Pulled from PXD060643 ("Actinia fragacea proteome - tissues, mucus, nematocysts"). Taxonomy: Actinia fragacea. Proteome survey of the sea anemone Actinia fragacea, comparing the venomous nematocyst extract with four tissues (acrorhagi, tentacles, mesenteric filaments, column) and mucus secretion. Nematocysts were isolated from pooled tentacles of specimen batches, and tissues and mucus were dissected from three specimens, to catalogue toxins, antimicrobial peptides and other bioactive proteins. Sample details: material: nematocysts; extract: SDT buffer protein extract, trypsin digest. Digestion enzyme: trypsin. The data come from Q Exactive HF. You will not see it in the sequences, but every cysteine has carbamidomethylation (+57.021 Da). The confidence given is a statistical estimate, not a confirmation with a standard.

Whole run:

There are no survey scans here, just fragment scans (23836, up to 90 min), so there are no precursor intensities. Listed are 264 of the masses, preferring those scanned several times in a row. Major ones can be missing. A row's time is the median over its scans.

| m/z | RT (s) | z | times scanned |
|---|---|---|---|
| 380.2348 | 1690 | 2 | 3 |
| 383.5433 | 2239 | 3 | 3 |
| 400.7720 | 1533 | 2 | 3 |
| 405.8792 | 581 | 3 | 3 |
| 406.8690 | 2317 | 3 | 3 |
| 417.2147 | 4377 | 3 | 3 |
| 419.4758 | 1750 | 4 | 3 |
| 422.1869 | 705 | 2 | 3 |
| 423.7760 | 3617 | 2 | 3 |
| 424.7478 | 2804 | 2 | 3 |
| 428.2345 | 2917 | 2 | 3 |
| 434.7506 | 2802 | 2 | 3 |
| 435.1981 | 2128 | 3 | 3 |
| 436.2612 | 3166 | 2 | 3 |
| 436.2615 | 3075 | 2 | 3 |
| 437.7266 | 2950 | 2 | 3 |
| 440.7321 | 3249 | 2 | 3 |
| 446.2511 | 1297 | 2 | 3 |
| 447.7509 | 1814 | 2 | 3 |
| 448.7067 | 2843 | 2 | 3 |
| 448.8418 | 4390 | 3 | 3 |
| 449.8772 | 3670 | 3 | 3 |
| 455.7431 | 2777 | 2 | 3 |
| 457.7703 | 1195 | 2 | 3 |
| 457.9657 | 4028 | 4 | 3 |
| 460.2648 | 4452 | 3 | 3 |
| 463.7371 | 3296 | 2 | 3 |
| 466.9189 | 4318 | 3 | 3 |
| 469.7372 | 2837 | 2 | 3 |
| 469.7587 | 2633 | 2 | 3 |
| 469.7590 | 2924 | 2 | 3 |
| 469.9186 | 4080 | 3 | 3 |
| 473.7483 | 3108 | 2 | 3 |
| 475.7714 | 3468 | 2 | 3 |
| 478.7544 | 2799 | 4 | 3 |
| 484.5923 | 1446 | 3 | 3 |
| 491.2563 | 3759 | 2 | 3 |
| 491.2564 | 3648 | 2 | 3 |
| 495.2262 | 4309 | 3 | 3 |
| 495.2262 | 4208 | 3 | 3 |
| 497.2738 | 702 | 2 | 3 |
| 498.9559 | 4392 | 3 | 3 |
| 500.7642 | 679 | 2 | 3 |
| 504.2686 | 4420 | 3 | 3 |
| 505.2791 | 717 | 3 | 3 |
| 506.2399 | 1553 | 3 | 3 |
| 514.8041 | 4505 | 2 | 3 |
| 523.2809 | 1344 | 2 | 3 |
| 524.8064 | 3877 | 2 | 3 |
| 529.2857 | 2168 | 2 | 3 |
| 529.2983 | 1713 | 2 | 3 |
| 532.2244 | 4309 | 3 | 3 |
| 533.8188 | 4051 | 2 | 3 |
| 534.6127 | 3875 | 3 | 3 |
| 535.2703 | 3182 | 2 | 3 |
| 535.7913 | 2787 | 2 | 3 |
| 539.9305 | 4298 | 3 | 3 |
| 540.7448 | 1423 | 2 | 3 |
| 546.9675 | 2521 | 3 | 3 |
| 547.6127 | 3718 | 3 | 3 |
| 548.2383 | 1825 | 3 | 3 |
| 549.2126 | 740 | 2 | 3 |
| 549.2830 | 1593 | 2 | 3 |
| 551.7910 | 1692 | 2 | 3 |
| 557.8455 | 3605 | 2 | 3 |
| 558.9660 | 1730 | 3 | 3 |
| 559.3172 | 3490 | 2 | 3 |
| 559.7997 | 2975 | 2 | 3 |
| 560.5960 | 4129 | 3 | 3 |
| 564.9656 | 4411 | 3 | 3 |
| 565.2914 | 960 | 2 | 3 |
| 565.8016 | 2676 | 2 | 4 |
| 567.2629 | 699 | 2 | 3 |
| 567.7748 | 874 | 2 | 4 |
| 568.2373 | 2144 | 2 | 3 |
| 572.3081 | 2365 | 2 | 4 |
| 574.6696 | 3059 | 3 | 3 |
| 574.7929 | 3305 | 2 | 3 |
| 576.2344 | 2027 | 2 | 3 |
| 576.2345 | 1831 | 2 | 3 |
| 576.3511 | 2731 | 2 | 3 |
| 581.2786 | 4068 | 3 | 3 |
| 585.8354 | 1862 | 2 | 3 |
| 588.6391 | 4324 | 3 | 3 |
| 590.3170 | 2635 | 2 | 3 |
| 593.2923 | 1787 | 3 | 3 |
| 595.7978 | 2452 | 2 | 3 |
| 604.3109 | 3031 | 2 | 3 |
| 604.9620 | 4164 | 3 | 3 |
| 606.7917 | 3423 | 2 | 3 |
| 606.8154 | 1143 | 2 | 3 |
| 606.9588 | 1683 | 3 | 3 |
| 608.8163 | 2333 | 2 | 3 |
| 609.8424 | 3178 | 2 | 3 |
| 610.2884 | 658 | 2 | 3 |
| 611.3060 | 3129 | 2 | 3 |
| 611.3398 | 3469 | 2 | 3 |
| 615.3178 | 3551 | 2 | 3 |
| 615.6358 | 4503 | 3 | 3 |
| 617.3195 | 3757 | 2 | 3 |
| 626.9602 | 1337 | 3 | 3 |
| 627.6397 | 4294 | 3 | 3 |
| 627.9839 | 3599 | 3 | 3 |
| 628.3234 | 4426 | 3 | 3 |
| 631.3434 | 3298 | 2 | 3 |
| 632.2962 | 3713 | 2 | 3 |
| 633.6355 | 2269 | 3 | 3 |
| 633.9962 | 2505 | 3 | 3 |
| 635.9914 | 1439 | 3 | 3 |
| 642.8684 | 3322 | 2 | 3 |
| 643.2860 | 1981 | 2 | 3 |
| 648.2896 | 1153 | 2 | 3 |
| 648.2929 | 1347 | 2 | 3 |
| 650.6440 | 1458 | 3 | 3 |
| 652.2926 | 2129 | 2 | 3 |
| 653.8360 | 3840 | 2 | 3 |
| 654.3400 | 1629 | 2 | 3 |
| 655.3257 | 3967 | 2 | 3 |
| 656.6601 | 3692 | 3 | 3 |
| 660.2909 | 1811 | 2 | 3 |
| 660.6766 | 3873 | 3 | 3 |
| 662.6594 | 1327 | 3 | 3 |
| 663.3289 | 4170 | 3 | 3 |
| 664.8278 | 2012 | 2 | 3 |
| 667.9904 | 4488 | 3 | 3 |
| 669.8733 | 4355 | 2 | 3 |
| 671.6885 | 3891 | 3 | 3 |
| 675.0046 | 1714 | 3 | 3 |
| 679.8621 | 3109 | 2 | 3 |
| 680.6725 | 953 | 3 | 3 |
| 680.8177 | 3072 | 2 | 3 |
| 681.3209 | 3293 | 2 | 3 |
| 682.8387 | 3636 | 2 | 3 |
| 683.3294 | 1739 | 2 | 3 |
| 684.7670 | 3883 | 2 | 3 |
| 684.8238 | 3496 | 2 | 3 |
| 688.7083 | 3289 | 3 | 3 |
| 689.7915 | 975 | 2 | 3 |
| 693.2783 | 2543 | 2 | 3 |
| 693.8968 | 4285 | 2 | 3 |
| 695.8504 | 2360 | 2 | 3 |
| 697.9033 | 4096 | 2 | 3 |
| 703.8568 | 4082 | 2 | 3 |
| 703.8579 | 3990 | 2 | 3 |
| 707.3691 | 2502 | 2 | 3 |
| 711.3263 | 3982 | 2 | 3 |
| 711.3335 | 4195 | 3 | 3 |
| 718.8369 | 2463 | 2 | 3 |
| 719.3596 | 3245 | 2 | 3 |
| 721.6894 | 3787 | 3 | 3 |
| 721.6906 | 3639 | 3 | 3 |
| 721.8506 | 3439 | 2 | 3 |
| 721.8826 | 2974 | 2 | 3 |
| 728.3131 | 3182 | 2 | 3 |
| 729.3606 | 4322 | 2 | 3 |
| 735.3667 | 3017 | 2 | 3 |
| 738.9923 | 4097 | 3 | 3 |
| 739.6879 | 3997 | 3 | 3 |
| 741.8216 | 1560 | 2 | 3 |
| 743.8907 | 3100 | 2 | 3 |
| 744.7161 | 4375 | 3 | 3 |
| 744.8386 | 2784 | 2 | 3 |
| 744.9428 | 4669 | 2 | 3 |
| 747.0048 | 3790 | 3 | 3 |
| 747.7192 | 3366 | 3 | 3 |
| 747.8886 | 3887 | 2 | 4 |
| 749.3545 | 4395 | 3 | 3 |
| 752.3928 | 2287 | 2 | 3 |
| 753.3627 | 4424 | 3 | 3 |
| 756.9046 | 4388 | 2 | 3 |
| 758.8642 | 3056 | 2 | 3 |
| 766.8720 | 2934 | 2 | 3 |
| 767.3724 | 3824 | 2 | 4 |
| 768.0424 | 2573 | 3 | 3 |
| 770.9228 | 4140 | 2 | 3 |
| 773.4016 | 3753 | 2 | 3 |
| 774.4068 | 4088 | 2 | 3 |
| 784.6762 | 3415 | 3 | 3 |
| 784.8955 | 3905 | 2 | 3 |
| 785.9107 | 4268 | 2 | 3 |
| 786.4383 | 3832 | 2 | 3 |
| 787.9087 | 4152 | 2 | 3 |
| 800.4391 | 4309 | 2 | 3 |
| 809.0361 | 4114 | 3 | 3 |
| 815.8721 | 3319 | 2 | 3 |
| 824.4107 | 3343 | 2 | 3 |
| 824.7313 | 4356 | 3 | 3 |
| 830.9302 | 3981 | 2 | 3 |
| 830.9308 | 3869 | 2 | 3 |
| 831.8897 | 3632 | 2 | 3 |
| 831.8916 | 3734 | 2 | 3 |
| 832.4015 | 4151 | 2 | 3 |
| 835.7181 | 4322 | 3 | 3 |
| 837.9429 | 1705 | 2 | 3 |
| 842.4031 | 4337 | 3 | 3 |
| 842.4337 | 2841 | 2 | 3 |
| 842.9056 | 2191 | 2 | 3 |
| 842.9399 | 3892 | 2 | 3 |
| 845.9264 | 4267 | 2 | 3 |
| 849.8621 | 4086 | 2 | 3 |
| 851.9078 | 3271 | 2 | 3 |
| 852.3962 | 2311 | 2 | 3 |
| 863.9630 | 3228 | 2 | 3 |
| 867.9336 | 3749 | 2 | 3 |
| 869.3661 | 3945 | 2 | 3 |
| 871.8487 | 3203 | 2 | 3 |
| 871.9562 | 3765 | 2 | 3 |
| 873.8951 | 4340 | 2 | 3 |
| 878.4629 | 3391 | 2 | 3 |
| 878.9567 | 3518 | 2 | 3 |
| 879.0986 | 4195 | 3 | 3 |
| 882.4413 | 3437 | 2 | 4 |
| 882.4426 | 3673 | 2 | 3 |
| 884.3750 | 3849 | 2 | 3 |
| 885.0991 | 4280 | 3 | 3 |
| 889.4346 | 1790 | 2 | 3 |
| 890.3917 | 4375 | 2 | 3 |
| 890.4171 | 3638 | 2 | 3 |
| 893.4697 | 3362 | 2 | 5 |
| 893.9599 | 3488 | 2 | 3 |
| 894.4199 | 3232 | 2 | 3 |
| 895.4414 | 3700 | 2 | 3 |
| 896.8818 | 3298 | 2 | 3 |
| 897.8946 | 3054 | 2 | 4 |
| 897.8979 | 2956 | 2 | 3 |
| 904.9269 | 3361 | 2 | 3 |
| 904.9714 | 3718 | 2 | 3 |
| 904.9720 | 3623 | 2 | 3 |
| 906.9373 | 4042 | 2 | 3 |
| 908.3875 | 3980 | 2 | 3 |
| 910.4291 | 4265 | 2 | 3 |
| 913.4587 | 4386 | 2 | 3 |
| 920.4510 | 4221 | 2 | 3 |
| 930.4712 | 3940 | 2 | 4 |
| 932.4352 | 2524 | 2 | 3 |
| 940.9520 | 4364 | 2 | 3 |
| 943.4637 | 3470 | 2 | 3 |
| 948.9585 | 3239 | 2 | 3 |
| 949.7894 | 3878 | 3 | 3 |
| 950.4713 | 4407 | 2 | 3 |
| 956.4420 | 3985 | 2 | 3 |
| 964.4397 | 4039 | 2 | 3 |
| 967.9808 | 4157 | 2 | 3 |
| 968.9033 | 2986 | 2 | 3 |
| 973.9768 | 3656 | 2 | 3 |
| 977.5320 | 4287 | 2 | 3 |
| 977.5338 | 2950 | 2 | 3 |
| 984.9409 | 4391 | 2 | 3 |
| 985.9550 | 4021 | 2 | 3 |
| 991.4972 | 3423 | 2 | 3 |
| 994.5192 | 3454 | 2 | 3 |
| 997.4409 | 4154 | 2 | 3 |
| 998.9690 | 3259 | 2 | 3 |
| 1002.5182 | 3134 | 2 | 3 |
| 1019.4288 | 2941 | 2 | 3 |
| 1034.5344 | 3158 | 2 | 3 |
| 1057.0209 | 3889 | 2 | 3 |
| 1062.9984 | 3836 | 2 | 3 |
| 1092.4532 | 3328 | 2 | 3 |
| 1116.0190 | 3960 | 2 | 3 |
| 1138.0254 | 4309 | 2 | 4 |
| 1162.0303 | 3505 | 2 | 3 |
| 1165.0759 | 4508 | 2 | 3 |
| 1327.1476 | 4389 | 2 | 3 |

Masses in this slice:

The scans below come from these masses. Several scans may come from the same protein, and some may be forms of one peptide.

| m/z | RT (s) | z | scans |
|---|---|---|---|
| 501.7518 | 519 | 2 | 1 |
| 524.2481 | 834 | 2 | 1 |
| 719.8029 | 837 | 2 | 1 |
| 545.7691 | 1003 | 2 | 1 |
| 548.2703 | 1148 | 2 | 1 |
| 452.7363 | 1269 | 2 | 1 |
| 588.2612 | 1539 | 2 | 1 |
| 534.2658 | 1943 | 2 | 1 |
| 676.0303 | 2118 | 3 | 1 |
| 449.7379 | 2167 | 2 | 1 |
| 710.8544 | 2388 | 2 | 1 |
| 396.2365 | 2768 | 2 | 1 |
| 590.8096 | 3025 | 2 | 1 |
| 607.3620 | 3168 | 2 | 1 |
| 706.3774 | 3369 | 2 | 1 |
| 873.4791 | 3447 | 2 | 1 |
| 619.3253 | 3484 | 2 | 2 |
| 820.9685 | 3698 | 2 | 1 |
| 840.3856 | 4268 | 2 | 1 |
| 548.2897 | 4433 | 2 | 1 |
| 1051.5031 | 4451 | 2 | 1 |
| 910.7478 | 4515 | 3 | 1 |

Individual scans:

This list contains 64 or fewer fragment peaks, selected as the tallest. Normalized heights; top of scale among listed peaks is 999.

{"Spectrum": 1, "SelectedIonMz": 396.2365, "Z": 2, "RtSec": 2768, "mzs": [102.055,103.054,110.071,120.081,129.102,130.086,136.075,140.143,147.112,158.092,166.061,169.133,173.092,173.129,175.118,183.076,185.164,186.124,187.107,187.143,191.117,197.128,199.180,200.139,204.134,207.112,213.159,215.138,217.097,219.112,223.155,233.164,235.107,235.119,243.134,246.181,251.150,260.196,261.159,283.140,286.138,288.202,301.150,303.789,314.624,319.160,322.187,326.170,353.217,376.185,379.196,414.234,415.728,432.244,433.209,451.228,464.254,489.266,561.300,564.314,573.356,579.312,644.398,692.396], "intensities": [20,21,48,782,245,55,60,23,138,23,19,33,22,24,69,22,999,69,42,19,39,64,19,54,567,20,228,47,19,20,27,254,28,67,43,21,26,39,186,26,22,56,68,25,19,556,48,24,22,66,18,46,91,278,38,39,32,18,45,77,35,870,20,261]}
ID: VLFLDGK, probability 99%
Fragment ions: 120.08 is immonium F, 129.10 is y1-H2O, 130.09 is y1-NH3, 147.11 is y1, 185.16 is a2, 186.12 is y2-H2O, 187.11 is y2-NH3, 204.13 is y2, 213.16 is b2, 233.16 is internal LF-CO, 261.16 is internal LF, 286.14 is internal LDG, 301.15 is y3-H2O, 319.16 is y3, 376.19 is internal FLD, 414.23 is y4-H2O, 432.24 is y4, 433.21 is internal FLDG, 489.27 is internal LFLD, 561.30 is y5-H2O, 579.31 is y5, 692.40 is y6

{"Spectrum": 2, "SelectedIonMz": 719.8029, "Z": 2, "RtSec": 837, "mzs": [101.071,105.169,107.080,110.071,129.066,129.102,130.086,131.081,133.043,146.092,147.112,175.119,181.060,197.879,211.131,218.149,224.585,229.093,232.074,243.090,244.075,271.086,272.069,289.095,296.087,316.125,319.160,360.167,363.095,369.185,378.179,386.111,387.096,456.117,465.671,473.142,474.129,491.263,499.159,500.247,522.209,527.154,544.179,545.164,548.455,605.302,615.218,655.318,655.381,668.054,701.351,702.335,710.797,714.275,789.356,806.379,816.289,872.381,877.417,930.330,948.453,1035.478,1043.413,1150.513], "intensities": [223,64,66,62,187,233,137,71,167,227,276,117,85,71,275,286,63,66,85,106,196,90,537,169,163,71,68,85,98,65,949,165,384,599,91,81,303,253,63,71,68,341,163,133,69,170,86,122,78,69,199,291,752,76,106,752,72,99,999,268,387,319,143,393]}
ID: QCDSAASNNICAK, probability 99%
Fragment ions: 101.07 is a1, 129.10 is y1-H2O, 130.09 is y1-NH3, 133.04 is immonium C(cam), 147.11 is y1, 218.15 is y2, 229.09 is internal NN, 232.07 is internal CA, 271.09 is b2-H2O, 272.07 is b2-NH3, 289.10 is b2, 316.13 is internal SNN, 360.17 is y3-H2O, 363.10 is internal CDS, 378.18 is y3, 386.11 is b3-H2O, 387.10 is b3-NH3, 473.14 is b4-H2O, 474.13 is b4-NH3, 491.26 is y4, 544.18 is b5-H2O, 545.16 is b5-NH3, 605.30 is y5, 615.22 is b6-H2O, 710.80 is p-H2O++, 789.36 is y7-NH3, 806.38 is y7, 816.29 is b8-H2O, 877.42 is y8, 930.33 is b9-H2O, 948.45 is y9, 1035.48 is y10, 1043.41 is b10-H2O, 1150.51 is y11

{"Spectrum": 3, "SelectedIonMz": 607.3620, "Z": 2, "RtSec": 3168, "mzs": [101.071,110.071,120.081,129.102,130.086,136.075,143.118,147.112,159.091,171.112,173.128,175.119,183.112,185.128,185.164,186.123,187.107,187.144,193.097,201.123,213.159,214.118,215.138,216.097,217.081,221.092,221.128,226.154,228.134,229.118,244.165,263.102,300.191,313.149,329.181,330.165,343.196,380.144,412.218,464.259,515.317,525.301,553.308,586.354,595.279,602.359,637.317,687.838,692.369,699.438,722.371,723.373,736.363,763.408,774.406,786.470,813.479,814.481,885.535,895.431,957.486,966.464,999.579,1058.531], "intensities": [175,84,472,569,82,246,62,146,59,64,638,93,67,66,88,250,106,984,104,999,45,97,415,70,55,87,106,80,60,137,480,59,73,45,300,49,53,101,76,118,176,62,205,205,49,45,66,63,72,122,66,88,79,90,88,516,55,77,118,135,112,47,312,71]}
ID: TLNVSIATGLPK, probability 99%
Fragment ions: 129.10 is y1-H2O, 130.09 is y1-NH3, 147.11 is y1, 187.14 is a2, 215.14 is b2, 226.15 is y2-H2O, 244.17 is y2, 300.19 is internal VSI, 329.18 is b3, 343.20 is internal IATG, 515.32 is y5, 586.35 is y6, 699.44 is y7, 786.47 is y8, 885.54 is y9, 999.58 is y10

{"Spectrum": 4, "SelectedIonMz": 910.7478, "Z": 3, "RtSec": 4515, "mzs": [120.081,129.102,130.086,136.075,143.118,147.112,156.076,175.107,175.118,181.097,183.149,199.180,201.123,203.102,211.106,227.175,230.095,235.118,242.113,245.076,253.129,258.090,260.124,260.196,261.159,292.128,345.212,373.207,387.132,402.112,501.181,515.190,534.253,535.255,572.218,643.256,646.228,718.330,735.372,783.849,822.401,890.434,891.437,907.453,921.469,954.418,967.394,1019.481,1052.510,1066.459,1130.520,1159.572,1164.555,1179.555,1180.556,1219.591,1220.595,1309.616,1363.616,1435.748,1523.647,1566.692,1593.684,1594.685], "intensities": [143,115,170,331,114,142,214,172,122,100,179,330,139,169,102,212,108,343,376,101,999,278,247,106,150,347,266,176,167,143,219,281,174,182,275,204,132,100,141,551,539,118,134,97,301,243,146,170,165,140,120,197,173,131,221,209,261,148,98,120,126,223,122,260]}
ID: YQLEYQEPIPCEQMVSSLCDLK, probability 90%
Fragment ions: 129.10 is y1-H2O, 130.09 is y1-NH3, 136.08 is immonium Y, 147.11 is y1, 260.20 is y2, 292.13 is b2, 387.13 is internal PCE, 515.19 is internal PCEQ, 534.25 is b4, 535.26 is y4, 646.23 is internal PCEQM, 735.37 is y6, 783.85 is y13++, 822.40 is y7, 921.47 is y8, 954.42 is b7, 1052.51 is y9, 1164.56 is b9, 1309.62 is y11, 1566.69 is y13

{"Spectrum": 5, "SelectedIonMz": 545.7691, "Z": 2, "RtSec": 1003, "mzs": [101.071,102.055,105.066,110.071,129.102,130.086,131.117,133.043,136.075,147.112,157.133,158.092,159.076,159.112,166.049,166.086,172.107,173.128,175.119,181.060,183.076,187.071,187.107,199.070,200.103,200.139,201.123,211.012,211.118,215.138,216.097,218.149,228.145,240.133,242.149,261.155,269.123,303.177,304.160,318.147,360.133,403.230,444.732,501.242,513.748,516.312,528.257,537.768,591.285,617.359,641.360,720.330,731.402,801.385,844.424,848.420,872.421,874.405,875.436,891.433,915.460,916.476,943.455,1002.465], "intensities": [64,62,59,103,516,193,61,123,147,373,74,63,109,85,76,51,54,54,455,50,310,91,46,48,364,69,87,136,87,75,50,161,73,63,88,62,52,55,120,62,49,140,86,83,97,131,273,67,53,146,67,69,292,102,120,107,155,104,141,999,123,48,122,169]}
ID: AQCNTLVER, probability 99%
Fragment ions: 101.07 is immonium Q, 102.06 is immonium E, 133.04 is immonium C(cam), 158.09 is y1-NH3, 172.11 is a2, 175.12 is y1, 183.08 is b2-NH3, 200.10 is b2, 215.14 is internal TL, 216.10 is internal NT, 304.16 is y2, 360.13 is b3, 403.23 is y3, 501.24 is y8-H2O++, 516.31 is y4, 617.36 is y5, 731.40 is y6, 874.41 is y7-NH3, 891.43 is y7, 1002.47 is y8-NH3

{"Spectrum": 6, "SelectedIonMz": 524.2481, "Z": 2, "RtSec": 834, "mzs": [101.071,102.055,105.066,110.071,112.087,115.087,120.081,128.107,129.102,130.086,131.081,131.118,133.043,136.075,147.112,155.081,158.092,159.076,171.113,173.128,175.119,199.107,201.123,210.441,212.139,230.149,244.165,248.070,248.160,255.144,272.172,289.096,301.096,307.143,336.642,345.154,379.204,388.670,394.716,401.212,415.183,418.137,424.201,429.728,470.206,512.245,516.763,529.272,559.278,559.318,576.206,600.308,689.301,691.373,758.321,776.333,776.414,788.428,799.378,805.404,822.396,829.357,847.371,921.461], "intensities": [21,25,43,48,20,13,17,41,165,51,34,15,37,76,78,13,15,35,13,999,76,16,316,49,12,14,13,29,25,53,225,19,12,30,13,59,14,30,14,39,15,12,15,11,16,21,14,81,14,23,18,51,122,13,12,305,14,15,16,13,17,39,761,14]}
ID: SIASCQEPR, probability 99%
Fragment ions: 101.07 is immonium Q, 102.06 is immonium E, 112.09 is immonium R-NH3, 131.08 is internal AS-CO, 133.04 is immonium C(cam), 158.09 is y1-NH3, 159.08 is internal AS, 173.13 is a2, 175.12 is y1, 201.12 is b2, 244.17 is a3, 248.07 is internal SC, 255.14 is y2-NH3, 272.17 is y2, 289.10 is internal CQ, 336.64 is y5-NH3++, 345.15 is y5++, 388.67 is y6++, 401.21 is y3, 415.18 is y7-H2O++, 418.14 is internal CQE, 512.25 is y4-NH3, 529.27 is y4, 689.30 is y5, 829.36 is y7-H2O, 847.37 is y7

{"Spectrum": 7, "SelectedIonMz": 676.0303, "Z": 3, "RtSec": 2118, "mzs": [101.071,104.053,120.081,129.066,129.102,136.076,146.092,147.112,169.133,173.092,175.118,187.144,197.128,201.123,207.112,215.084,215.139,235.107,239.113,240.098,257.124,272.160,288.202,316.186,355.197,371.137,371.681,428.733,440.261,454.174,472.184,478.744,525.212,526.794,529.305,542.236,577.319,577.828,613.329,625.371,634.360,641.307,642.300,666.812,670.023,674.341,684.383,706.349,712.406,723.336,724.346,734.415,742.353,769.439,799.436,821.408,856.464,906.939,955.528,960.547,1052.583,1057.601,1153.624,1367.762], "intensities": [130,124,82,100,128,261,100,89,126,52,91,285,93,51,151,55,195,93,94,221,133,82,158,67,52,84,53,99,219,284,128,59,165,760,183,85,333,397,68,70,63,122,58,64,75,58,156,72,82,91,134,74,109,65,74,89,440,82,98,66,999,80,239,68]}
ID: QQMTAVTITPVGSSGKPAPR, probability 99%
Fragment ions: 101.07 is a1, 104.05 is immonium M, 169.13 is internal PV-CO, 173.09 is internal TA, 175.12 is y1, 187.14 is internal TI-CO, 197.13 is internal PV, 201.12 is internal VT, 215.14 is internal TI, 239.11 is b2-H2O, 240.10 is b2-NH3, 257.12 is b2, 272.16 is internal TAV, 316.19 is internal TIT, 355.20 is internal TPVG, 371.14 is b3-NH3, 428.73 is y9++, 440.26 is y4, 472.18 is b4-NH3, 526.79 is y11++, 542.24 is b5-H2O, 577.32 is y12++, 625.37 is y6, 641.31 is b6-H2O, 670.02 is p-H2O+++, 684.38 is y14++, 712.41 is y7, 742.35 is b7-H2O, 769.44 is y16++, 799.44 is y8, 856.46 is y9, 955.53 is y10, 1052.58 is y11, 1153.62 is y12, 1367.76 is y14

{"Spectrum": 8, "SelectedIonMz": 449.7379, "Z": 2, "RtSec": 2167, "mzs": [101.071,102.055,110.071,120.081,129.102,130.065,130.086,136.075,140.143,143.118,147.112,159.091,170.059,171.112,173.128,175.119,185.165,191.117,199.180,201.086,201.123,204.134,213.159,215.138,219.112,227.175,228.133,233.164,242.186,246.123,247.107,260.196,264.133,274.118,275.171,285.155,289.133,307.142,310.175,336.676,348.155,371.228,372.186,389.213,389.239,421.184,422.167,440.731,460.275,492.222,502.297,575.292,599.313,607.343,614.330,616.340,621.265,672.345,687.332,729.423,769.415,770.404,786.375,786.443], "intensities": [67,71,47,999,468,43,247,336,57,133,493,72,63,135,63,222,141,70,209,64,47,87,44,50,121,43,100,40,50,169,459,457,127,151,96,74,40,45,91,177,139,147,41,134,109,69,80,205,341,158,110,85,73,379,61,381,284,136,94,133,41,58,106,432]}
ID: QYFAELK, probability 99%
Fragment ions: 101.07 is a1, 102.06 is immonium E, 120.08 is immonium F, 129.10 is y1-H2O, 130.09 is y1-NH3, 136.08 is immonium Y, 147.11 is y1, 191.12 is internal FA-CO, 201.09 is internal AE, 219.11 is internal FA, 242.19 is y2-H2O, 260.20 is y2, 264.13 is a2, 274.12 is b2-H2O, 348.16 is internal FAE, 371.23 is y3-H2O, 389.24 is y3, 421.18 is b3-H2O, 422.17 is b3-NH3, 440.73 is p-H2O++, 460.28 is y4, 492.22 is b4-H2O, 607.34 is y5, 621.27 is b5-H2O, 770.40 is y6
Probable co-eluting peptide: LGINLNAGK, charge 2, m/z 450.27; its peaks: 171.11 is b2, 204.13 is y2, 275.17 is y3, 389.21 is y4, 502.30 is y5, 616.34 is y6, 729.42 is y7, 786.44 is y8

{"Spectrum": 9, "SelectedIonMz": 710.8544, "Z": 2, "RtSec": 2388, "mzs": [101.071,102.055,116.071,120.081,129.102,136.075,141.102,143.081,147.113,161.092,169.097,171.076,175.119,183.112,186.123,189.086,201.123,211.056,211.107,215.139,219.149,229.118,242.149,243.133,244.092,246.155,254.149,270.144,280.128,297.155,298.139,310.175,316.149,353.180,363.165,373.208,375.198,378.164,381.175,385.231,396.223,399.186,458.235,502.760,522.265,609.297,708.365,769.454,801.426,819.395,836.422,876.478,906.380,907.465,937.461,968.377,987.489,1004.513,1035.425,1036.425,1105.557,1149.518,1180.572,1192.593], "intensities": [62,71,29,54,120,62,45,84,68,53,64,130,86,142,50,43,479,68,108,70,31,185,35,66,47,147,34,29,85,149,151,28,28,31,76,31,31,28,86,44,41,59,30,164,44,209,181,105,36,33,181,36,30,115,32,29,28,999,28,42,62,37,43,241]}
ID: EVSTPAQVSFQ(deam)AR, probability 99%
Fragment ions: 101.07 is immonium Q, 102.06 is a1, 120.08 is immonium F, 141.10 is internal PA-CO, 161.09 is internal ST-CO, 169.10 is internal PA, 171.08 is internal ST-H2O, 175.12 is y1, 189.09 is internal ST, 201.12 is a2, 211.11 is b2-H2O, 229.12 is b2, 246.16 is y2, 270.14 is internal TPA, 297.16 is internal PAQ, 298.14 is b3-H2O, 316.15 is b3, 375.20 is y3, 396.22 is internal PAQV, 399.19 is b4-H2O, 502.76 is y9++, 522.27 is y4, 609.30 is y5, 708.37 is y6, 819.40 is y7-NH3, 836.42 is y7, 907.47 is y8, 987.49 is y9-NH3, 1004.51 is y9, 1105.56 is y10, 1192.59 is y11

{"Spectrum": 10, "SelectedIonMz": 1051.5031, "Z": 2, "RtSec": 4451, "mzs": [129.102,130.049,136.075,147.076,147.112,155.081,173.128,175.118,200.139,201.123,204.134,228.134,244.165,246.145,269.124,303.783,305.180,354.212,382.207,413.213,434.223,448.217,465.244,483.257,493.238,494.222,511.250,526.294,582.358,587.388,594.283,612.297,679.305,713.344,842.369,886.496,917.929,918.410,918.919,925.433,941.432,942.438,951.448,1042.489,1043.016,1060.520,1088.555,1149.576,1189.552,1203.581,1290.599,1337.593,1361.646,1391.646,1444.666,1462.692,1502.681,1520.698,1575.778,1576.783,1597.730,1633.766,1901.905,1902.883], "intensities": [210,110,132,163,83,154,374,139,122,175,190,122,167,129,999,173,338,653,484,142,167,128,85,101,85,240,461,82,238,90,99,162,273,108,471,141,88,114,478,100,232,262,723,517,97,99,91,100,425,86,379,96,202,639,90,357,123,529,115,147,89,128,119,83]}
ID: unidentified

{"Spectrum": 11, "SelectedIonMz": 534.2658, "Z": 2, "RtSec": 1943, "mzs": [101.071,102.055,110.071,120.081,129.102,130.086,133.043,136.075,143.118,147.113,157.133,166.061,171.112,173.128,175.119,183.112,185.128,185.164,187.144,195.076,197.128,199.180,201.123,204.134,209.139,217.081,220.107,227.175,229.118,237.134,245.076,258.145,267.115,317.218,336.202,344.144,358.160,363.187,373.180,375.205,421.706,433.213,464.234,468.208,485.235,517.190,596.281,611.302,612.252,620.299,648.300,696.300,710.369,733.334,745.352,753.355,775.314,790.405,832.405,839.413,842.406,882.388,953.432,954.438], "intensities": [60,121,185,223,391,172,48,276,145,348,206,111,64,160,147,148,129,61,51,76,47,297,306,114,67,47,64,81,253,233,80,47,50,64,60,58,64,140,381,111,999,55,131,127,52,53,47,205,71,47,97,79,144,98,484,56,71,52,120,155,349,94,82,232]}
ID: LDEVFTSEK, probability 99%
Fragment ions: 102.06 is immonium E, 120.08 is immonium F, 129.10 is y1-H2O, 130.09 is y1-NH3, 147.11 is y1, 201.12 is a2, 229.12 is b2, 258.15 is y2-H2O, 344.14 is internal DEV, 358.16 is b3, 363.19 is y3, 464.23 is y4, 611.30 is y5, 710.37 is y6, 839.41 is y7, 954.44 is y8

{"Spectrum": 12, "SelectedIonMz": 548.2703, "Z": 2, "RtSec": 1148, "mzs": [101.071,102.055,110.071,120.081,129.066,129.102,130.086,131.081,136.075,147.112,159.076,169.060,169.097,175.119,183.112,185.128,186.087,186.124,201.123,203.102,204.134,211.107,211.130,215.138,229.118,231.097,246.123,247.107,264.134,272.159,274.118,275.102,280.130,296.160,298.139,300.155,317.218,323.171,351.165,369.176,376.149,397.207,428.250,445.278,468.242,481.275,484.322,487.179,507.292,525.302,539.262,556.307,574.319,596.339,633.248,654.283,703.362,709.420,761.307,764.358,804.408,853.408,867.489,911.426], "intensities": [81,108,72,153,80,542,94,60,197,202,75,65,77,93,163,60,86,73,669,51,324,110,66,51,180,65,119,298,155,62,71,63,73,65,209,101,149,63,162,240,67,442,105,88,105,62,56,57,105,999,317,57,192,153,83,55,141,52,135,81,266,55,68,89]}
ID: QYTEEQLGK, probability 99%
Fragment ions: 101.07 is a1, 102.06 is immonium E, 129.10 is y1-H2O, 130.09 is y1-NH3, 136.08 is immonium Y, 147.11 is y1, 186.12 is y2-H2O, 204.13 is y2, 264.13 is a2, 274.12 is b2-H2O, 275.10 is b2-NH3, 317.22 is y3, 376.15 is b3-NH3, 428.25 is y4-NH3, 445.28 is y4, 539.26 is p-H2O++, 556.31 is y5-H2O, 574.32 is y5, 633.25 is b5-H2O, 703.36 is y6, 761.31 is b6-H2O, 804.41 is y7

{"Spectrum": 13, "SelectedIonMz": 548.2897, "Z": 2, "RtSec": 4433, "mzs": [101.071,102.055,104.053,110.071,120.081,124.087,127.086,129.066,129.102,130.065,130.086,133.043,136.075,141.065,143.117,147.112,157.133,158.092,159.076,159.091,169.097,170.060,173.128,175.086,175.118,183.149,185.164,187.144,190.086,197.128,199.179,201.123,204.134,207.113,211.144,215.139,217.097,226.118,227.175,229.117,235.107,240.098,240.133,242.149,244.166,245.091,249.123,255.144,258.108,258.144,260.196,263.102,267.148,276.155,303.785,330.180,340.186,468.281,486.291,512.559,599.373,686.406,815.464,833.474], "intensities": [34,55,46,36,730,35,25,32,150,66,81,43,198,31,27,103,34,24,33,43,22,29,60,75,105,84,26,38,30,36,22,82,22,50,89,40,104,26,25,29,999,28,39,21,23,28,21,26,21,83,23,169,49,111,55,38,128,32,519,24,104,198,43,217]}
ID: DFFSLPLEK, probability 99%
Fragment ions: 102.06 is immonium E, 120.08 is immonium F, 129.10 is y1-H2O, 130.09 is y1-NH3, 147.11 is y1, 173.13 is internal SL-CO, 183.15 is internal LP-CO, 201.12 is internal SL, 211.14 is internal LP, 235.11 is a2, 245.09 is b2-H2O, 258.14 is y2-H2O, 263.10 is b2, 276.16 is y2, 340.19 is internal PLE, 468.28 is y4-H2O, 486.29 is y4, 599.37 is y5, 686.41 is y6, 815.46 is y7-H2O, 833.47 is y7

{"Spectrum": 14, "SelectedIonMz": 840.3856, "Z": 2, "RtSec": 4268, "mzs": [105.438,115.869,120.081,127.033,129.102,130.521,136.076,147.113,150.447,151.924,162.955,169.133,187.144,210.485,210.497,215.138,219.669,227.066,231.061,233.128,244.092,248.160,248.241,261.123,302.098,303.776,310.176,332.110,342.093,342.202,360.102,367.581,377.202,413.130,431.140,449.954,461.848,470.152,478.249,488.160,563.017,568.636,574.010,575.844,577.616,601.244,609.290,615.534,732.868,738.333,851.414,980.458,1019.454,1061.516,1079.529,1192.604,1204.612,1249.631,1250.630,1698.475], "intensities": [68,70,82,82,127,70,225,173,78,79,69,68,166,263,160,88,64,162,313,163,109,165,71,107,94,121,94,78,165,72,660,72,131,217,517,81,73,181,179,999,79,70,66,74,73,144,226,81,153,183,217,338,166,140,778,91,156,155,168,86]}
ID: (ac)-SDDAGIVELEMTETK, probability 99%
Fragment ions: 129.10 is y1-H2O, 147.11 is y1, 227.07 is b2-H2O, 231.06 is internal DD, 244.09 is internal DAG, 248.16 is y2, 302.10 is internal DDA, 332.11 is a3, 342.09 is b3-H2O, 342.20 is internal IVE, 360.10 is b3, 377.20 is y3, 413.13 is b4-H2O, 431.14 is b4, 470.15 is b5-H2O, 478.25 is y4, 488.16 is b5, 601.24 is b6, 609.29 is y5, 738.33 is y6, 851.41 is y7, 980.46 is y8, 1061.52 is y9-H2O, 1079.53 is y9, 1192.60 is y10, 1249.63 is y11, 1250.63 is y11 M+1

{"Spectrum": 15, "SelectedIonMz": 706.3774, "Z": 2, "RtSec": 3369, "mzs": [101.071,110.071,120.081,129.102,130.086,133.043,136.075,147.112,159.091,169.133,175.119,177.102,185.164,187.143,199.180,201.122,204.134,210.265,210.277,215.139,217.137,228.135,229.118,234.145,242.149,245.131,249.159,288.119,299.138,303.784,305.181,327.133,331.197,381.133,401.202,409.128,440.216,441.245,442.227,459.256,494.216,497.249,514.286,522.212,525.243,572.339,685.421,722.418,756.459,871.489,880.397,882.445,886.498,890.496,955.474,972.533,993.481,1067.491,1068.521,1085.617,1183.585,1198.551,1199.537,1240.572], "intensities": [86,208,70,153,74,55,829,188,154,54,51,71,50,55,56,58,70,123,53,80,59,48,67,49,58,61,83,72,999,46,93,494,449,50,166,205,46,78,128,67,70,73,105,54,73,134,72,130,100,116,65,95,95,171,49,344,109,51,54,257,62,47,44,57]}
ID: YYITDAIIQPSK, probability 99%
Fragment ions: 101.07 is immonium Q, 129.10 is y1-H2O, 130.09 is y1-NH3, 136.08 is immonium Y, 147.11 is y1, 187.14 is internal IT-CO, 215.14 is internal IT, 234.15 is y2, 242.15 is internal IQ, 288.12 is internal TDA, 299.14 is a2, 327.13 is b2, 331.20 is y3, 401.20 is internal ITDA, 440.22 is b3, 441.25 is y4-H2O, 442.23 is y4-NH3, 459.26 is y4, 572.34 is y5, 685.42 is y6, 756.46 is y7, 871.49 is y8, 972.53 is y9, 1085.62 is y10

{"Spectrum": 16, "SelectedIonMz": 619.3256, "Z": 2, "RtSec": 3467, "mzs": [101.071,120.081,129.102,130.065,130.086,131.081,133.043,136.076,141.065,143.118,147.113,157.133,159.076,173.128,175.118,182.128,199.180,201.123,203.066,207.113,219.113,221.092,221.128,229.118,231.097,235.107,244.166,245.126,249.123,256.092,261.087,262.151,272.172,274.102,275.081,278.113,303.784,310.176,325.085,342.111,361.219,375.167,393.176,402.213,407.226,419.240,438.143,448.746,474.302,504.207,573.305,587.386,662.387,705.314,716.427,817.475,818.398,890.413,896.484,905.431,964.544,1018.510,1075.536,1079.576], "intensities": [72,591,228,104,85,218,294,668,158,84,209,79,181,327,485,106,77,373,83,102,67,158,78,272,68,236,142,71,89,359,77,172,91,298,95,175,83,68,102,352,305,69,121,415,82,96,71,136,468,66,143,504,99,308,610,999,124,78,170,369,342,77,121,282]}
ID: ASDFTELIVSR, probability 99%
Fragment ions: 120.08 is immonium F, 131.08 is a2, 141.07 is b2-H2O, 159.08 is b2, 175.12 is y1, 203.07 is internal SD, 221.13 is internal FT-CO, 231.10 is internal TE, 245.13 is y2-NH3, 249.12 is internal FT, 256.09 is b3-H2O, 262.15 is y2, 274.10 is b3, 361.22 is y3, 474.30 is y4, 504.21 is b5-H2O, 587.39 is y5, 716.43 is y6, 817.48 is y7, 964.54 is y8, 1079.58 is y9

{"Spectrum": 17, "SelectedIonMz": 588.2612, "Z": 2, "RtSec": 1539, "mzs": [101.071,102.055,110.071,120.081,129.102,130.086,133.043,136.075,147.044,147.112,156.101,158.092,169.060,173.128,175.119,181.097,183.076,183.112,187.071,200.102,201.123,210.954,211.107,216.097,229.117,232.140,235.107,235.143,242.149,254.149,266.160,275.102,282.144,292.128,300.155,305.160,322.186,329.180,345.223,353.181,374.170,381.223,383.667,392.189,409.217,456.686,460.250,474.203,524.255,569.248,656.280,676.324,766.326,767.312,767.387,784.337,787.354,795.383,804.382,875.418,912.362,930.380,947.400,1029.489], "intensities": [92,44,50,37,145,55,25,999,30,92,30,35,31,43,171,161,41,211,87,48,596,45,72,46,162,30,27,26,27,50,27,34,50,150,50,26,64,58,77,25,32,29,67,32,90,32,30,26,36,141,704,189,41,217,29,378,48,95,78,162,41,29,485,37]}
ID: EVYQSCSFR, probability 99%
Fragment ions: 101.07 is immonium Q, 102.06 is a1, 120.08 is immonium F, 133.04 is immonium C(cam), 136.08 is immonium Y, 158.09 is y1-NH3, 175.12 is y1, 201.12 is a2, 211.11 is b2-H2O, 216.10 is internal QS, 229.12 is b2, 235.11 is internal SF, 292.13 is internal YQ, 305.16 is y2-NH3, 322.19 is y2, 374.17 is b3-H2O, 383.67 is y6-H2O++, 409.22 is y3, 474.20 is y7++, 569.25 is y4, 656.28 is y5, 766.33 is y6-H2O, 784.34 is y6, 930.38 is y7-NH3, 947.40 is y7

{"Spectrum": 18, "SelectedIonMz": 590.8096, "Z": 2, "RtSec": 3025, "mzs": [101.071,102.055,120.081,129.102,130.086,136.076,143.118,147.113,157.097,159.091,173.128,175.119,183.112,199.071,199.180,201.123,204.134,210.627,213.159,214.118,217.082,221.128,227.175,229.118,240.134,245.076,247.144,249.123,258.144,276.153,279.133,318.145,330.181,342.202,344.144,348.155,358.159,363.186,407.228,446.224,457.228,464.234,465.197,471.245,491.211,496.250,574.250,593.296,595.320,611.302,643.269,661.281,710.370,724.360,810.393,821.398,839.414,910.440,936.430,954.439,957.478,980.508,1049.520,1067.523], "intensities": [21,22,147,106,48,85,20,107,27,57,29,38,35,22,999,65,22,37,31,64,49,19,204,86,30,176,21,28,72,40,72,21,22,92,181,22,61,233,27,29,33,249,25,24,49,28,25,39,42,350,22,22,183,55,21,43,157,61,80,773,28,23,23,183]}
Against scan 11, this peptide measures about 113.09 Da heavier. The peaks in common include that scan's y1, y3, y4, y5, y6, y7 and y8. Moved by the same mass: scan 11's b2 to 342.20 (b3 here), b3 to 471.25 (b4 here).
ID: LLDEVFTSEK, probability 99%
Fragment ions: 102.06 is immonium E, 120.08 is immonium F, 129.10 is y1-H2O, 130.09 is y1-NH3, 147.11 is y1, 199.07 is internal SE-H2O, 199.18 is a2, 201.12 is internal LD-CO, 217.08 is internal SE, 221.13 is internal FT-CO, 227.18 is b2, 229.12 is internal LD, 245.08 is internal DE, 247.14 is internal VF, 249.12 is internal FT, 258.14 is y2-H2O, 276.15 is y2, 342.20 is b3, 344.14 is internal DEV, 358.16 is internal LDE, 363.19 is y3, 446.22 is y4-H2O, 457.23 is internal LDEV, 464.23 is y4, 465.20 is internal FTSE, 471.25 is b4, 491.21 is internal DEVF, 593.30 is y5-H2O, 611.30 is y5, 710.37 is y6, 821.40 is y7-H2O, 839.41 is y7, 936.43 is y8-H2O, 954.44 is y8, 1049.52 is y9-H2O, 1067.52 is y9

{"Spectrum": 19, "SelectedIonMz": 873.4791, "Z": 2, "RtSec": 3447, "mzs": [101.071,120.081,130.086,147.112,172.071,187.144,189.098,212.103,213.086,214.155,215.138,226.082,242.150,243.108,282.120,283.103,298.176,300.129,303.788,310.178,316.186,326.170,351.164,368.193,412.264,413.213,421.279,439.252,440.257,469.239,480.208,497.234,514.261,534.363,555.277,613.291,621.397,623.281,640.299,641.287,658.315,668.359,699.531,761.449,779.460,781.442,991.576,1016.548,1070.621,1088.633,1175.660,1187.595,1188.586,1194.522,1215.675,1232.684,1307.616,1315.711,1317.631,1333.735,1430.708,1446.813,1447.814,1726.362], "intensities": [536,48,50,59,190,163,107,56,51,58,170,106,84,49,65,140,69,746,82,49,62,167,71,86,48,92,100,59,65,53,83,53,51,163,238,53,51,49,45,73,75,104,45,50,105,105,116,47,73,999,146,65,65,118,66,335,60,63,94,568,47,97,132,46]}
ID: GNQITGSPPLLISGTYK, probability 99%
Fragment ions: 101.07 is immonium Q, 130.09 is y1-NH3, 147.11 is y1, 172.07 is b2, 187.14 is internal IT-CO, 214.16 is internal QI-CO, 215.14 is internal IT, 242.15 is internal QI, 243.11 is internal NQ, 282.12 is b3-H2O, 283.10 is b3-NH3, 300.13 is b3, 310.18 is y2, 413.21 is b4, 421.28 is internal PPLL, 439.25 is y8-NH3++, 497.23 is b5-NH3, 514.26 is b5, 534.36 is internal PPLLI, 555.28 is y5, 621.40 is internal PPLLIS, 640.30 is b7-H2O, 641.29 is b7-NH3, 658.32 is b7, 668.36 is y6, 781.44 is y7, 991.58 is y9, 1070.62 is y10-H2O, 1088.63 is y10, 1175.66 is y11, 1232.68 is y12, 1315.71 is y13-H2O, 1333.74 is y13, 1446.81 is y14, 1447.81 is y14 M+1

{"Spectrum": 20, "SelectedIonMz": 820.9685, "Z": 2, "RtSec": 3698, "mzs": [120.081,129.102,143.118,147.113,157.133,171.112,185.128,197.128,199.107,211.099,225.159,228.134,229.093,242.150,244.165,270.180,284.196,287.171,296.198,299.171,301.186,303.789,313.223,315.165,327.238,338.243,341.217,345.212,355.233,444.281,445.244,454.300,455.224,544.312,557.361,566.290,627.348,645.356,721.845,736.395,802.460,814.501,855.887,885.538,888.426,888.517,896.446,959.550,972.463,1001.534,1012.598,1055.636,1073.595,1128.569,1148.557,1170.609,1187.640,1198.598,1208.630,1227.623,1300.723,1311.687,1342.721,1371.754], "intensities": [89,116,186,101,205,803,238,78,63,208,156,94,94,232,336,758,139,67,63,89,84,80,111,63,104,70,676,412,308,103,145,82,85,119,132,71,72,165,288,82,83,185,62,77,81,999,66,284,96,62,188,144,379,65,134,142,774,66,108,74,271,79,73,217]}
ID: VAVAINNAPSFIVTPK, probability 99%
Fragment ions: 120.08 is immonium F, 129.10 is y1-H2O, 143.12 is a2, 147.11 is y1, 157.13 is internal AI-CO, 171.11 is b2, 185.13 is internal AI, 199.11 is internal TP, 228.13 is internal IN, 229.09 is internal NN, 242.15 is internal AVA, 244.17 is y2, 270.18 is b3, 284.20 is internal VAI, 299.17 is internal AIN, 313.22 is a4, 341.22 is b4, 345.21 is y3, 355.23 is internal AVAI, 444.28 is y4, 445.24 is internal PSFI, 454.30 is b5, 544.31 is internal PSFIV, 557.36 is y5, 645.36 is internal PSFIVT, 736.40 is b8-NH3, 888.52 is y8, 959.55 is y9, 1073.60 is y10, 1170.61 is y11-NH3, 1187.64 is y11, 1300.72 is y12, 1371.75 is y13

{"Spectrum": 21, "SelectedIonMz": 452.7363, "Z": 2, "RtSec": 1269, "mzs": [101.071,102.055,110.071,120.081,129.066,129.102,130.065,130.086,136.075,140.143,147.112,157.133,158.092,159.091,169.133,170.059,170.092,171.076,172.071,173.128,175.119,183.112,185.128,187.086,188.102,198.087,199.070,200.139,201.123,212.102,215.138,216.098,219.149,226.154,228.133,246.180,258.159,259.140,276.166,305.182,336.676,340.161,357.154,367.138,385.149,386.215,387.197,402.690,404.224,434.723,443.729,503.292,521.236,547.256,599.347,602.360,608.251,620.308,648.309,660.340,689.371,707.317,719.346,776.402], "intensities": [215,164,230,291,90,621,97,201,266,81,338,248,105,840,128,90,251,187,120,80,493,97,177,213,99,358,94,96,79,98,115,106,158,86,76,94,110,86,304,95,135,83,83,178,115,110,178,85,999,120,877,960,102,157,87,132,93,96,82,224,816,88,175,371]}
ID: QSWVQTR, probability 99%
Fragment ions: 101.07 is a1, 158.09 is y1-NH3, 159.09 is immonium W, 175.12 is y1, 188.10 is a2, 198.09 is b2-H2O, 199.07 is b2-NH3, 200.14 is internal VQ-CO, 216.10 is b2, 228.13 is internal VQ, 259.14 is y2-NH3, 276.17 is y2, 336.68 is y5-NH3++, 385.15 is b3-NH3, 386.22 is y3-H2O, 387.20 is y3-NH3, 404.22 is y3, 443.73 is p-H2O++, 503.29 is y4, 689.37 is y5, 776.40 is y6

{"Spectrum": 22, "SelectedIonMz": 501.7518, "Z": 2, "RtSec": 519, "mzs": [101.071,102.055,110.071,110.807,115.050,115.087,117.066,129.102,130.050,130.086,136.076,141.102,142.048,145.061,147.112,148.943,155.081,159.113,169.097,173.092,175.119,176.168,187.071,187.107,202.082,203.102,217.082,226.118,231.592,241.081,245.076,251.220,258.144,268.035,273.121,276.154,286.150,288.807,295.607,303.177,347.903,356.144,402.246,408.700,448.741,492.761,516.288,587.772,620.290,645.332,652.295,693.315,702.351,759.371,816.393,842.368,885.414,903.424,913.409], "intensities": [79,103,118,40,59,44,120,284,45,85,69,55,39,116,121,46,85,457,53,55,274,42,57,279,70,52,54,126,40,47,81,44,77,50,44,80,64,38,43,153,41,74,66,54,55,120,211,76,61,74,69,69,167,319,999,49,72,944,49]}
ID: VSGGGENVQR, probability 99%
Fragment ions: 101.07 is immonium Q, 102.06 is immonium E, 115.05 is internal GG, 117.07 is internal SG-CO, 145.06 is internal SG, 159.11 is a2, 169.10 is b2-H2O, 175.12 is y1, 187.07 is internal GE, 187.11 is b2, 202.08 is internal SGG, 226.12 is b3-H2O, 286.15 is y2-NH3, 303.18 is y2, 402.25 is y3, 408.70 is y8++, 516.29 is y4, 645.33 is y5, 702.35 is y6, 759.37 is y7, 816.39 is y8, 885.41 is y9-H2O, 903.42 is y9

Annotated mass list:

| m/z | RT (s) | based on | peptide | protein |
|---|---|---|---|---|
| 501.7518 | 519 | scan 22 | VSGGGENVQR | Unconventional myosin-Ie-like isoform X1 (A0A6P8HFW3) |
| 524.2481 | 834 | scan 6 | SIASCQEPR | Uncharacterized protein LOC116292758 (A0A6P8HTF7) |
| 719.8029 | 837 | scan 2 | QCDSAASNNICAK | Uncharacterized protein LOC116292758 (A0A6P8HTF7) |
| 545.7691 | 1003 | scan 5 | AQCNTLVER | Unconventional myosin-Ie-like isoform X1 (A0A6P8HFW3) |
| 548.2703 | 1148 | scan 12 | QYTEEQLGK | Endophilin-B1-like isoform X2 (A0A6P8IXB0) |
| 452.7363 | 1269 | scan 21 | QSWVQTR | Uncharacterized protein LOC116292758 (A0A6P8HTF7) |
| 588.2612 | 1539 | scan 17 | EVYQSCSFR | Uncharacterized protein LOC116292758 (A0A6P8HTF7) |
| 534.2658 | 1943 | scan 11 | LDEVFTSEK | Proteasome subunit alpha type (A0A6P8HWG9) |
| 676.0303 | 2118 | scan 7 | QQMTAVTITPVGSSGKPAPR | Uncharacterized protein LOC116292758 (A0A6P8HTF7) |
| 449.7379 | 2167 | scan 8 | QYFAELK | Unconventional myosin-Ie-like isoform X1 (A0A6P8HFW3) |
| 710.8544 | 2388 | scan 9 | EVSTPAQVSFQ(deam)AR | Uncharacterized protein LOC116292758 (A0A6P8HTF7) |
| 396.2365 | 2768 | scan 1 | VLFLDGK | Uncharacterized protein LOC116292758 (A0A6P8HTF7) |
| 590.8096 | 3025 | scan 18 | LLDEVFTSEK | Proteasome subunit alpha type (A0A6P8HWG9) |
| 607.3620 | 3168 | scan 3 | TLNVSIATGLPK | Unconventional myosin-Ie-like isoform X1 (A0A6P8HFW3) |
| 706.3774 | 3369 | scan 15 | YYITDAIIQPSK | Uncharacterized protein LOC116292758 (A0A6P8HTF7) |
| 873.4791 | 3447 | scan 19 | GNQITGSPPLLISGTYK | Uncharacterized protein LOC116292758 (A0A6P8HTF7) |
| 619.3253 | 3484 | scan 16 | ASDFTELIVSR | Reticulon-like protein (A0A6P8HLT4) |
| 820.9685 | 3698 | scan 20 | VAVAINNAPSFIVTPK | Uncharacterized protein LOC116292758 (A0A6P8HTF7) |
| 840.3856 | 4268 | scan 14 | (ac)-SDDAGIVELEMTETK | Mitochondrial carnitine/acylcarnitine carrier protein-like (A0A6P8H1T1) |
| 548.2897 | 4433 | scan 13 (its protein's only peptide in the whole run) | DFFSLPLEK | Probable iron/ascorbate oxidoreductase DDB_G0283291 (A0A6P8IKR2) (rests on one peptide) |
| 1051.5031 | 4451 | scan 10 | no label | - |
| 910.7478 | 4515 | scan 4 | YQLEYQEPIPCEQMVSSLCDLK | Proteasome subunit alpha type (A0A6P8HWG9) |

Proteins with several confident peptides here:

- Scans 1, 2, 6, 7, 9, 15, 17, 19, 20 and 21: 10 peptides of Uncharacterized protein LOC116292758 (LOC116292758, A0A6P8HTF7, Actinia tenebrosa). These scans cover residues 6-14, 27-39, 123-139, 151-157, 185-193, 603-618, 974-985, 1064-1083, 1449-1461 and 1468-1474 of its 3754 residues.
- Scans 3, 5, 8 and 22: 4 peptides of Unconventional myosin-Ie-like isoform X1 (LOC116292178, A0A6P8HFW3, Actinia tenebrosa). These scans cover residues 129-138, 563-571, 709-715 and 908-919 of its 1850 residues.
- Scans 4, 11 and 18: 3 peptides of Proteasome subunit alpha type (LOC116295882, A0A6P8HWG9, Actinia tenebrosa). These scans cover residues 55-64 and 97-118 of its 255 residues.